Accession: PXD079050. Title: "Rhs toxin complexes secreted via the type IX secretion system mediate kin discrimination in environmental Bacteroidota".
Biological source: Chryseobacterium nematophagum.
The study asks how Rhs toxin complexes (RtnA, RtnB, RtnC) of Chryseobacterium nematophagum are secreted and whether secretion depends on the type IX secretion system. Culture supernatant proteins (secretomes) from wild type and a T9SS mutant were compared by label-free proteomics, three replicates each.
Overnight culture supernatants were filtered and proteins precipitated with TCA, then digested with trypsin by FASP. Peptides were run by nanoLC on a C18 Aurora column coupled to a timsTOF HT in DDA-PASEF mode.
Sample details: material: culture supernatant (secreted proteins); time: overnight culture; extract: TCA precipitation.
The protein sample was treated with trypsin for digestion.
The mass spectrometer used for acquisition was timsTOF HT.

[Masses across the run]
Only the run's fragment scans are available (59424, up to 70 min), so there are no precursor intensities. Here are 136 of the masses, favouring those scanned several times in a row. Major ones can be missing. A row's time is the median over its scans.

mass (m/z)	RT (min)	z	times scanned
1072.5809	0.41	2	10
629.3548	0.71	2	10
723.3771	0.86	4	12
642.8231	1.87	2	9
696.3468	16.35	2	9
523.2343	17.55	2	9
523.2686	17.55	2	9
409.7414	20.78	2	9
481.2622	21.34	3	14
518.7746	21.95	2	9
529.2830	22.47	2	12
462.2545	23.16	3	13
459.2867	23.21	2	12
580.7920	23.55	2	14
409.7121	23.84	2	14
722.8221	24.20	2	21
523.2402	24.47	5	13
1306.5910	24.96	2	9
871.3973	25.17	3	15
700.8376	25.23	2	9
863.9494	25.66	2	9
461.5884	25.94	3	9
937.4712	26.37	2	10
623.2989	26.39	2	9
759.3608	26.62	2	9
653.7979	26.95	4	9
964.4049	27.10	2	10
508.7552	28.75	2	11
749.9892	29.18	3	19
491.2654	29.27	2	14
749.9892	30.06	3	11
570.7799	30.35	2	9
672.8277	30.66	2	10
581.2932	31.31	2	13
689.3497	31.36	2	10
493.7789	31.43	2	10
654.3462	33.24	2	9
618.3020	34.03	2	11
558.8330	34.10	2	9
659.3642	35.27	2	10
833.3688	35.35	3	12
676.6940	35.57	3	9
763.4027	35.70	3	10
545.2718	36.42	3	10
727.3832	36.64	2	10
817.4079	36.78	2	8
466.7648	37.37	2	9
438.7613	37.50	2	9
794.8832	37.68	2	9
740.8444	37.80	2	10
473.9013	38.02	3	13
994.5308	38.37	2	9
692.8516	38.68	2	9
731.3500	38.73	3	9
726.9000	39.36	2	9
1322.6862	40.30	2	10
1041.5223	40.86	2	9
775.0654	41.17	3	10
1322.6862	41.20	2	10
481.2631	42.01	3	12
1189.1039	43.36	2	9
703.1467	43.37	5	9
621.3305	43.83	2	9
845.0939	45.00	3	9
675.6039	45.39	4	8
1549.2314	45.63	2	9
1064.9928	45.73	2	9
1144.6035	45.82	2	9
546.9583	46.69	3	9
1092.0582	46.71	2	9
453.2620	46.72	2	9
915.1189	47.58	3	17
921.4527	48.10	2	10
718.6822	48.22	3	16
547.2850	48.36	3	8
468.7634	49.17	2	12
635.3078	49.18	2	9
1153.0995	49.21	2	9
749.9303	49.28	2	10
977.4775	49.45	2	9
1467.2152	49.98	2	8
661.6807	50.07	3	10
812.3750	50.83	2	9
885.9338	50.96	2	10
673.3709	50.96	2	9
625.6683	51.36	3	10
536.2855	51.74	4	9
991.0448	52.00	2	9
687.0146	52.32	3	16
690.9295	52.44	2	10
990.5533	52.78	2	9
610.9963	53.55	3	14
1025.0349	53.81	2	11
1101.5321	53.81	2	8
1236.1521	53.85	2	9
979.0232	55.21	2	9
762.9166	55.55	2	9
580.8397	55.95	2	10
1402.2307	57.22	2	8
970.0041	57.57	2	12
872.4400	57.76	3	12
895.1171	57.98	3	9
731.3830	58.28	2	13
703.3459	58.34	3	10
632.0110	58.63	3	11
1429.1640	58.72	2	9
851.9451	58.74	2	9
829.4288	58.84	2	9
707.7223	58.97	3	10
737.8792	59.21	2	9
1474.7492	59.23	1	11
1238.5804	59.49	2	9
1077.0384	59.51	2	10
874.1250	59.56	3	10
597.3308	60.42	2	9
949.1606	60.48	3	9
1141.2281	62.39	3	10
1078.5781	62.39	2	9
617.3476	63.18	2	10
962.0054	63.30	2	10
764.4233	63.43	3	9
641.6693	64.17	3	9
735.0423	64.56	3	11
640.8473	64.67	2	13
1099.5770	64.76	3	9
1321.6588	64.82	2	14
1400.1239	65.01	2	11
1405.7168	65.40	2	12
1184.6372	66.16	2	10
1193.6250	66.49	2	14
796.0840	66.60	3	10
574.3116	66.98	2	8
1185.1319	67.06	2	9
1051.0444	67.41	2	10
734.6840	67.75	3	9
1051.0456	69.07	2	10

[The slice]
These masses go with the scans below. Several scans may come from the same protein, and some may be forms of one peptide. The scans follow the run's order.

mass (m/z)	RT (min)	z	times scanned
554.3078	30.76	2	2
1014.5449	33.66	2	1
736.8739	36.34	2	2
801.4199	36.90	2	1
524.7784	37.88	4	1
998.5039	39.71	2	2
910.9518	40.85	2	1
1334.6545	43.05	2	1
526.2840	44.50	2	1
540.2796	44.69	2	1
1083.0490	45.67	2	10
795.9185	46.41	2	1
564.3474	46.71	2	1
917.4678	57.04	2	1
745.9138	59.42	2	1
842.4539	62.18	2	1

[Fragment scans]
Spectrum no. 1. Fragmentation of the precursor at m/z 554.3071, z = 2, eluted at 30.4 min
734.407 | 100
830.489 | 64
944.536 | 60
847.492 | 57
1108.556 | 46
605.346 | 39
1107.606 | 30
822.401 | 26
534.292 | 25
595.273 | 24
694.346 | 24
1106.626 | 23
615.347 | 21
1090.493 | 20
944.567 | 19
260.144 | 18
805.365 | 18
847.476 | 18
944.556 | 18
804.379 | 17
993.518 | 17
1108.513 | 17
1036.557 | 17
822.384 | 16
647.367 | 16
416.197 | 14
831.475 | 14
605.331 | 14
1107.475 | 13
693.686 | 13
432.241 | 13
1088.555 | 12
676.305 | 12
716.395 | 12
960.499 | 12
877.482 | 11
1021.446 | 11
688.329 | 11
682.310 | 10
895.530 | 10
Peaks accounted for: 534.29 [y5], 647.37 [y6], 734.41 [y7], 847.49 [y8], 944.54 [y9], 716.40 [y7-H2O], 1107.61 [parent]
Ranked matches:
1. YPISLSQTAK [99%]
Source protein: Outer membrane protein assembly factor BamA (bamA, A0A3M7LES7)

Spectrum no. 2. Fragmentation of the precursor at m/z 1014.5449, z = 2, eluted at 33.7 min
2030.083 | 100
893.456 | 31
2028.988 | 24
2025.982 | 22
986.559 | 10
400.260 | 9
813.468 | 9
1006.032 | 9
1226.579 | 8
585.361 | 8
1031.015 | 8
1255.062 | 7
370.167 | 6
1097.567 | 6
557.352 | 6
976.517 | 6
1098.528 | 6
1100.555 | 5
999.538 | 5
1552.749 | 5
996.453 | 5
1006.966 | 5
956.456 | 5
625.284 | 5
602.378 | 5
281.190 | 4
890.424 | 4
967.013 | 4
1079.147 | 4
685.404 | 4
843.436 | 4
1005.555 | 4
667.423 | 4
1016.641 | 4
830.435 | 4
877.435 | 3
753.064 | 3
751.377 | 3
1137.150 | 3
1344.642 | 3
Peaks accounted for: 400.26 [y3], 685.40 [y5], 1344.64 [y11], 585.36 [b5], 813.47 [b7], 999.54 [b9], 1005.56 [parent-H2O^2+], 1006.03 [parent-NH3^2+]
Ranked matches:
1. KIETIVEGESQEVWRPK [90%]
Source protein: Bacillithiol biosynthesis deacetylase BshB1 (bshB1, A0A3M7L885)

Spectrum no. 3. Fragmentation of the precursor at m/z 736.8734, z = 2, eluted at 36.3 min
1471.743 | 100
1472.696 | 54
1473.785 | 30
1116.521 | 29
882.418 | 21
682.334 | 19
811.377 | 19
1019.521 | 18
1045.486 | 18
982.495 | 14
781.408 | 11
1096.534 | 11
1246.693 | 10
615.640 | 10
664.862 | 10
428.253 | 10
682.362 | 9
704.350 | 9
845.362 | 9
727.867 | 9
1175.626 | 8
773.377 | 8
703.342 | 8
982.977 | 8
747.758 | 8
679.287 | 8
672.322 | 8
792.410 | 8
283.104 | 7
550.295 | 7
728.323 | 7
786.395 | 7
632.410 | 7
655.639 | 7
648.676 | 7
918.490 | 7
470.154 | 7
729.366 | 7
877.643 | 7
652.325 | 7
Peaks accounted for: 682.33 [y6], 811.38 [y7], 882.42 [y8], 1045.49 [y9], 1116.52 [y10], 428.25 [b5], 1096.53 [b11], 773.38 [b8-H2O], 727.87 [parent-H2O^2+]
Ranked matches:
1. LSGVAYAEGFTTEK [90%]
Source protein: Bacillithiol biosynthesis deacetylase BshB1 (bshB1, A0A3M7L885)

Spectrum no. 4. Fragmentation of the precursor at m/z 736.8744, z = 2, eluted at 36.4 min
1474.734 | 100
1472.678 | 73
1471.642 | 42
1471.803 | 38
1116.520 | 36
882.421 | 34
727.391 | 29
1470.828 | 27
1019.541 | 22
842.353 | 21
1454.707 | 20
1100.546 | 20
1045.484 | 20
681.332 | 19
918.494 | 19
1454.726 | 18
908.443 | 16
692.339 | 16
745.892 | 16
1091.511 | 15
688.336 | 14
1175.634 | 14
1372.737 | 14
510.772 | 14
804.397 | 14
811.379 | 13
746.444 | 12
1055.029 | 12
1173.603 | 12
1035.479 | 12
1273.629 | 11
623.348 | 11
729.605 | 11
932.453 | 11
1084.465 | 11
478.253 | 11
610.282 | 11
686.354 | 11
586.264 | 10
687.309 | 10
The same precursor as scan 3 and at about the same time. Shared peaks include that scan's y7, y8, y9 and y10.
Peaks accounted for: 478.25 [y4], 811.38 [y7], 882.42 [y8], 1045.48 [y9], 1116.52 [y10]
Ranked matches:
1. LSGVAYAEGFTTEK [90%]
Source protein: Bacillithiol biosynthesis deacetylase BshB1 (bshB1, A0A3M7L885)

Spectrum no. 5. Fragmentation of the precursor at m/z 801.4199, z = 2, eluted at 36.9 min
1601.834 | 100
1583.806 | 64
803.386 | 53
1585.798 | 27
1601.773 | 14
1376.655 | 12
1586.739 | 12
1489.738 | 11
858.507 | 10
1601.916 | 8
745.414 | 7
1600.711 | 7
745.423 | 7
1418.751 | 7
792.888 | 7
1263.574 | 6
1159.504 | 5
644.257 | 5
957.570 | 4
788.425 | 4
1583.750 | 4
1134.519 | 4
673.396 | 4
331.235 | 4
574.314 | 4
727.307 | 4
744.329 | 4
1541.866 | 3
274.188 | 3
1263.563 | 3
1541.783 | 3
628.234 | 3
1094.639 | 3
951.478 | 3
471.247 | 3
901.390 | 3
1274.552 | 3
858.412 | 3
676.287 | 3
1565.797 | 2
Peaks accounted for: 274.19 [y2], 745.42 [y7], 858.51 [y8], 957.57 [y9], 1094.64 [y10], 744.33 [b6], 628.23 [b5-NH3], 727.31 [b6-NH3], 1601.83 [parent]
Ranked matches:
1. QYSEHVLGIVSDVR [90%]
Source protein: SDR family oxidoreductase (D1632_11855, A0A3M7LA38)

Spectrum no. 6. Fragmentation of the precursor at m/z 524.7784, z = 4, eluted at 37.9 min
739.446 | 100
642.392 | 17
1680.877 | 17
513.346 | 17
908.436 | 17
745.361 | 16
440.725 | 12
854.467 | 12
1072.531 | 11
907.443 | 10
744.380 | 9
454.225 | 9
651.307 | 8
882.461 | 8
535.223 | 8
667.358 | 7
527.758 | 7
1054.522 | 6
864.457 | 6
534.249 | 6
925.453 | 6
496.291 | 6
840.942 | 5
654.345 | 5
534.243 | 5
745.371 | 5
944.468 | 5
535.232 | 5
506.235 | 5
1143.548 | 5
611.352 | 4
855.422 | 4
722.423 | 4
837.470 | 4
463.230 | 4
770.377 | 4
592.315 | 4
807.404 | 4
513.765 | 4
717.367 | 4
Peaks accounted for: 513.35 [y4], 642.39 [y5], 739.45 [y6], 854.47 [y7], 925.45 [b8], 463.23 [b8^2+], 1072.53 [b9], 1143.55 [b10], 722.42 [y6-NH3], 534.24 [b5-H2O], 535.22 [b5-NH3], 744.38 [b7-H2O], 745.36 [b7-NH3], 907.44 [b8-H2O], 908.44 [b8-NH3], 454.23 [b8-H2O^2+], 1054.52 [b9-H2O], 527.76 [b9-H2O^2+], 592.32 [internal PLYFA]
Ranked matches:
1. QATNHPLYFAVDPELRPK [90%]
Source protein: Porin (D1632_07100, A0A3M7L9D2)

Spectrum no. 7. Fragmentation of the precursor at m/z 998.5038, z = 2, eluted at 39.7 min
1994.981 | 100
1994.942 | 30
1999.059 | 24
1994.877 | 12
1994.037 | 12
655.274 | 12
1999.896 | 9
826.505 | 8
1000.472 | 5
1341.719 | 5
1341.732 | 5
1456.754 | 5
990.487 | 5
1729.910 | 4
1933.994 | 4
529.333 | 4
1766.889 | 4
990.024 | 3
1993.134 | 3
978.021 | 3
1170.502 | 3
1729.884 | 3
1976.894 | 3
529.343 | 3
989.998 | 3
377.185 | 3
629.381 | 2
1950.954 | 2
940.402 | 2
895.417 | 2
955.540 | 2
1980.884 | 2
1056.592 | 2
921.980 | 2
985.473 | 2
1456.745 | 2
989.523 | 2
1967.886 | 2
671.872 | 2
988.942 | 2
Peaks accounted for: 529.33 [y5], 826.51 [y8], 955.54 [y9], 1056.59 [y10], 1341.73 [y13], 1456.75 [y14], 1766.89 [y16], 377.19 [b3], 655.27 [b5], 940.40 [b8], 1170.50 [b10], 990.00 [parent-NH3^2+]
Ranked matches:
1. TQFYDPTSTEPVTPIATK [90%]
Source protein: Bacillithiol biosynthesis deacetylase BshB1 (bshB1, A0A3M7L885)

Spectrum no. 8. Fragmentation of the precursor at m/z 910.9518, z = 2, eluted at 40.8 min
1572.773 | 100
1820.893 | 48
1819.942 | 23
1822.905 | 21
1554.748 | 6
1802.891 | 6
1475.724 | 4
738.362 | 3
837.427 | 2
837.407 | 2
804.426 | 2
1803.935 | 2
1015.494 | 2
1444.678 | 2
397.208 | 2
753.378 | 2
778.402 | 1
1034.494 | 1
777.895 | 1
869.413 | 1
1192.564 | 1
Peaks accounted for: 397.21 [y3], 1015.49 [y8], 1475.72 [y12], 738.36 [y12^2+], 1572.77 [y13], 837.41 [y14^2+], 1554.75 [y13-H2O], 777.90 [y13-H2O^2+], 1820.89 [parent], 778.40 [y13-H2O^2+ isotope]
Ranked matches:
1. FTPPYSLFNNKDYSK [90%]
Source protein: Outer membrane protein assembly factor BamA (bamA, A0A3M7LES7)

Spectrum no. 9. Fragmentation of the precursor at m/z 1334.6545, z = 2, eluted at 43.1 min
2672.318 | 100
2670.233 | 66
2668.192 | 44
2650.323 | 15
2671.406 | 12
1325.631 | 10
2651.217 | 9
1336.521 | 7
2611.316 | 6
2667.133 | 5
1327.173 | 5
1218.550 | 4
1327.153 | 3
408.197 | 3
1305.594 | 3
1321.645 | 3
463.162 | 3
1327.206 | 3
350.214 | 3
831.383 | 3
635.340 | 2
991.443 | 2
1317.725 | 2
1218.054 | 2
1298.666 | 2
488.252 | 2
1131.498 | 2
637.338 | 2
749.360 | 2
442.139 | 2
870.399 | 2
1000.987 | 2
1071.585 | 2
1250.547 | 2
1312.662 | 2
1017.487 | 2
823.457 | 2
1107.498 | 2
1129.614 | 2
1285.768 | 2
Peaks accounted for: 1071.59 [b9], 1325.63 [parent-H2O^2+]
Ranked matches:
1. ELIPLRGYENASTFGGESDDITQR [60%]
Source protein: Outer membrane protein assembly factor BamA (bamA, A0A3M7LES7), if the peptide is right

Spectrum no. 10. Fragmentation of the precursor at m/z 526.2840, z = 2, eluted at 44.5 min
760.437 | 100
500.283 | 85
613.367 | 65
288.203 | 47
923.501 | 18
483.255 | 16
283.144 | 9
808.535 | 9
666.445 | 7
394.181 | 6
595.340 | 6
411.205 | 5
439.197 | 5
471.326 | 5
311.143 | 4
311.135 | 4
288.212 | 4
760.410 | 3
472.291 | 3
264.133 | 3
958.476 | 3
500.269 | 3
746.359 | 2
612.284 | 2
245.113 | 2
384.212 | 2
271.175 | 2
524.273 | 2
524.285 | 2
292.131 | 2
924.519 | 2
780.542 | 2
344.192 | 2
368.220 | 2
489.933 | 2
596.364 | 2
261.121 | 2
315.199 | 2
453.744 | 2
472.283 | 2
Peaks accounted for: 288.20 [y2], 500.28 [y4], 613.37 [y5], 760.44 [y6], 923.50 [y7], 292.13 [b3], 439.20 [b4], 271.18 [y2-NH3], 483.26 [y4-NH3], 453.74 [y7-NH3^2+], 746.36 [b7-H2O], 264.13 [a3], 411.21 [a4]
Ranked matches:
1. GAYFLPDIR [99%]
Source protein: Porin (D1632_07100, A0A3M7L9D2)

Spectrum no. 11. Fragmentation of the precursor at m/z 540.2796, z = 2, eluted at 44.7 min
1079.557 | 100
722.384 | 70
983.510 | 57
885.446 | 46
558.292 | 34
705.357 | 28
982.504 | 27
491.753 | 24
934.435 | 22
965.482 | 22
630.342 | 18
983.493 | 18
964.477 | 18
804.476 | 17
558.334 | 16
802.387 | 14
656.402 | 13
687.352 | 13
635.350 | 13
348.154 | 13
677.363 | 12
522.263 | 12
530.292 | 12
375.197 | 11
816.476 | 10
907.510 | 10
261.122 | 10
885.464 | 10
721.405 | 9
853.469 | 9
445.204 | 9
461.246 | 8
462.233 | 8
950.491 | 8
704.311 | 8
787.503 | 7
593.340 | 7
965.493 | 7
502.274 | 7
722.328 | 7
Peaks accounted for: 375.20 [y3], 522.26 [y4], 635.35 [y5], 722.38 [y6], 885.45 [y7], 982.50 [y8], 491.75 [y8^2+], 445.20 [b4], 558.29 [b5], 705.36 [b6], 964.48 [y8-H2O], 965.48 [y8-NH3], 687.35 [b6-H2O], 802.39 [b7-NH3], 677.36 [a6], 1079.56 [parent], 261.12 [internal PY], 348.15 [internal PYS], 462.23 [internal SLFN]
Ranked matches:
1. PPYSLFNNK [99%]
Source protein: Outer membrane protein assembly factor BamA (bamA, A0A3M7LES7)

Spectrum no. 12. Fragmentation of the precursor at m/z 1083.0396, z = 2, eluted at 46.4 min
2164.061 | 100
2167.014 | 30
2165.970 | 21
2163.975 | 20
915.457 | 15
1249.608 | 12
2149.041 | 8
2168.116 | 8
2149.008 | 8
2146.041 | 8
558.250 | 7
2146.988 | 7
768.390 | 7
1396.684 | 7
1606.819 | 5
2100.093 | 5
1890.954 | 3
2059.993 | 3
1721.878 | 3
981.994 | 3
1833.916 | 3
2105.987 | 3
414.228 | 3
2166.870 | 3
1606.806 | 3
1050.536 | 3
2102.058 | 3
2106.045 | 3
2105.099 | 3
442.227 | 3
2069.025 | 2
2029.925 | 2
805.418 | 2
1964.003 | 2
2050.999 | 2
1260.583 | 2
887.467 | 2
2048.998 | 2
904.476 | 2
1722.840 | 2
Peaks accounted for: 904.48 [y9], 1249.61 [y12], 1396.68 [y13], 1606.82 [y15], 981.99 [y19^2+], 558.25 [b6], 768.39 [b8], 915.46 [b9], 1260.58 [b12], 887.47 [a9], 1050.54 [parent-CH4SO^2+], 2164.06 [parent]
Ranked matches:
1. NSAGIDPIFPTM[Oxidation]GSNIELSGK selected as M+1 [90%]
Source protein: Outer membrane protein assembly factor BamA (bamA, A0A3M7LES7)

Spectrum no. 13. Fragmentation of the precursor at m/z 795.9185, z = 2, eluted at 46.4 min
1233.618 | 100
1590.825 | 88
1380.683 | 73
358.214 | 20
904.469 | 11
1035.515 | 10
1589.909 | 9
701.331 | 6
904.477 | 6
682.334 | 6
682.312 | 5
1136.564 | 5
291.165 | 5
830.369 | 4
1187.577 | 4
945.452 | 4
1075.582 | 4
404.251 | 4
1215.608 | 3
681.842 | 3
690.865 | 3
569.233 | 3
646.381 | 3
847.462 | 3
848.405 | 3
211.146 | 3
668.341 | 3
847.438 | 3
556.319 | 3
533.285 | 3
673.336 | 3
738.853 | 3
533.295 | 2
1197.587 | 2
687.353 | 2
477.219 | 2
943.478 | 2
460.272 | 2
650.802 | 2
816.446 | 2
Peaks accounted for: 291.17 [y3], 404.25 [y4], 533.30 [y5], 646.38 [y6], 847.46 [y8], 904.48 [y9], 1035.52 [y10], 1136.56 [y11], 1233.62 [y12], 1380.68 [y13], 211.15 [b2], 358.21 [b3], 556.32 [b5], 687.35 [b6], 945.45 [b9], 1187.58 [b11], 1215.61 [y12-H2O], 681.84 [y13-H2O^2+], 682.33 [y13-NH3^2+], 1590.83 [parent], 477.22 [internal FPTM]
Ranked matches:
1. PIFPTMGSNIELSGK [99%]
Source protein: Outer membrane protein assembly factor BamA (bamA, A0A3M7LES7)

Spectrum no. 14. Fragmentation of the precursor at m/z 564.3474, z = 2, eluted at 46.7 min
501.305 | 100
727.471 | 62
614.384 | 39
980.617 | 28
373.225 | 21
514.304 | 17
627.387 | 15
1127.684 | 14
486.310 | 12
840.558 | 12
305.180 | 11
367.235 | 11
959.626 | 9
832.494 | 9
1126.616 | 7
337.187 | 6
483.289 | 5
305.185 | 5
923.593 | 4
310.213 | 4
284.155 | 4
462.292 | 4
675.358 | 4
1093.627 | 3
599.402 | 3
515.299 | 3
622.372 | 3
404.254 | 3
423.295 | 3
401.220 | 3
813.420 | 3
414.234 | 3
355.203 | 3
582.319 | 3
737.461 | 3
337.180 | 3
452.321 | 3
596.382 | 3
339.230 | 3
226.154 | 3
Peaks accounted for: 404.25 [y4], 501.31 [y5], 627.39 [b5], 483.29 [y5-H2O], 1127.68 [parent]
Ranked matches:
1. [Acetyl]-MILKVPGSLK [55%]
Source protein: Sugar transferase (D1632_06690, A0A3M7LBS8), if the peptide is right

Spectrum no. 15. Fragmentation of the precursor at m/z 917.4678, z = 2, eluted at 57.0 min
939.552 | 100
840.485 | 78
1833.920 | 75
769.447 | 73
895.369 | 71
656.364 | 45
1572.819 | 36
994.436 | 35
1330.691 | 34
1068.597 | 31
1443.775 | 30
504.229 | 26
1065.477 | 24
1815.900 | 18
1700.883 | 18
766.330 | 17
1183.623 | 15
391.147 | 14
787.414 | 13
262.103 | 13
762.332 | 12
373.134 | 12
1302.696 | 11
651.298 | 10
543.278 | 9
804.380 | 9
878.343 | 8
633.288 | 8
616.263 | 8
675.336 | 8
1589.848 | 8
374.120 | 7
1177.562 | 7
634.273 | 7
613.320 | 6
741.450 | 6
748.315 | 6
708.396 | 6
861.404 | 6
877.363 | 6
Peaks accounted for: -
Ranked matches: not identified

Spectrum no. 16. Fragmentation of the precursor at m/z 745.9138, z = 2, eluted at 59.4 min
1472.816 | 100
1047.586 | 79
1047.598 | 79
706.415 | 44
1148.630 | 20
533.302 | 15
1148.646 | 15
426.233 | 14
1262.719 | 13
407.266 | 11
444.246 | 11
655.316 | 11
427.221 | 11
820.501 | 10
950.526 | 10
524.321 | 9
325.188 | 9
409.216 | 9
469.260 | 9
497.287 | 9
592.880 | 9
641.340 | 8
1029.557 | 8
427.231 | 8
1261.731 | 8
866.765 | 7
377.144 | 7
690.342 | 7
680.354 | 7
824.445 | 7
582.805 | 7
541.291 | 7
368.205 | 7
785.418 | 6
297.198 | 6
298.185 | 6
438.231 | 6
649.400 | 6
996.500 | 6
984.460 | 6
Peaks accounted for: 407.27 [y3], 649.40 [y5], 706.42 [y6], 950.53 [y8], 1047.59 [y9], 1148.65 [y10], 1261.73 [y11], 444.25 [b4], 541.29 [b5], 785.42 [b7], 325.19 [b3-H2O], 426.23 [b4-H2O], 427.22 [b4-NH3], 655.32 [b6-NH3], 824.45 [b8-H2O]
Ranked matches:
1. QTITPMLGLEFLK [99%]
Source protein: Porin (D1632_07100, A0A3M7L9D2)

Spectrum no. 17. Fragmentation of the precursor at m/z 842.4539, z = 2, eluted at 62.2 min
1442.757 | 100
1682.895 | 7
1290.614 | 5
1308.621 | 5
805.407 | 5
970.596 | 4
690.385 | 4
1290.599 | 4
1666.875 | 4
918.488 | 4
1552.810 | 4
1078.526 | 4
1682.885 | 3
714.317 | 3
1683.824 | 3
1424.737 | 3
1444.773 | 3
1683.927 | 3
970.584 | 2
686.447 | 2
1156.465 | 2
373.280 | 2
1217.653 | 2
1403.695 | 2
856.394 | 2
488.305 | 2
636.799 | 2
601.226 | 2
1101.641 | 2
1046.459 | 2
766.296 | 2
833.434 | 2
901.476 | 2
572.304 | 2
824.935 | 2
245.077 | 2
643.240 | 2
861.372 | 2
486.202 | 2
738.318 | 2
Peaks accounted for: 373.28 [y3], 488.31 [y4], 686.45 [y6], 970.60 [y9], 1101.64 [y10], 1442.76 [y13], 714.32 [b6], 1424.74 [b13], 1552.81 [y14-H2O], 833.43 [parent-H2O^2+], 245.08 [internal ED]
Ranked matches:
1. IQPEDMGNLVVDILK [99%]
Source protein: SDR family oxidoreductase (D1632_11855, A0A3M7LA38)

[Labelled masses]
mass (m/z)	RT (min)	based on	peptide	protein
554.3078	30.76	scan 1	YPISLSQTAK	bamA
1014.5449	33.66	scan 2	KIETIVEGESQEVWRPK	bshB1
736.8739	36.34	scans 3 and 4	LSGVAYAEGFTTEK	bshB1
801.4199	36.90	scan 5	QYSEHVLGIVSDVR	SDR family oxidoreductase (A0A3M7LA38)
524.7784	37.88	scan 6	QATNHPLYFAVDPELRPK	Porin (A0A3M7L9D2)
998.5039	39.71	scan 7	TQFYDPTSTEPVTPIATK	bshB1
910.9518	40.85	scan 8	FTPPYSLFNNKDYSK	bamA
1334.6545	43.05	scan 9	ELIPLRGYENASTFGGESDDITQR (uncertain)	bamA, if the peptide is right
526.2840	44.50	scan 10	GAYFLPDIR	Porin (A0A3M7L9D2)
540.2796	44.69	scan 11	PPYSLFNNK	bamA
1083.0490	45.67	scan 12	NSAGIDPIFPTM[Oxidation]GSNIELSGK selected as M+1	bamA
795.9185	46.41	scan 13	PIFPTMGSNIELSGK	bamA
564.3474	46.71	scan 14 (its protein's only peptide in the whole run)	[Acetyl]-MILKVPGSLK (uncertain)	Sugar transferase (A0A3M7LBS8), if the peptide is right (rests on one peptide)
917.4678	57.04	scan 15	unknown	-
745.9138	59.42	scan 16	QTITPMLGLEFLK	Porin (A0A3M7L9D2)
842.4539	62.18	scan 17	IQPEDMGNLVVDILK	SDR family oxidoreductase (A0A3M7LA38)

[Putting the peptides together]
- Scans 1, 8, 11, 12 and 13: 5 peptides of Outer membrane protein assembly factor BamA (bamA, A0A3M7LES7). These scans cover residues 621-656 and 765-774 of its 846 residues. Scan 9 may belong here too.
- Scans 2, 3, 4 and 7: 3 peptides of Bacillithiol biosynthesis deacetylase BshB1 (bshB1, A0A3M7L885). These scans cover residues 130-146, 181-198 and 214-227 of its 239 residues.
- Scans 5 and 17: 2 peptides of SDR family oxidoreductase (D1632_11855, A0A3M7LA38). These scans cover residues 53-66 and 205-219 of its 238 residues.
- Scans 6, 10 and 16: 3 peptides of Porin (D1632_07100, A0A3M7L9D2). These scans cover residues 269-286, 295-303 and 335-347 of its 385 residues.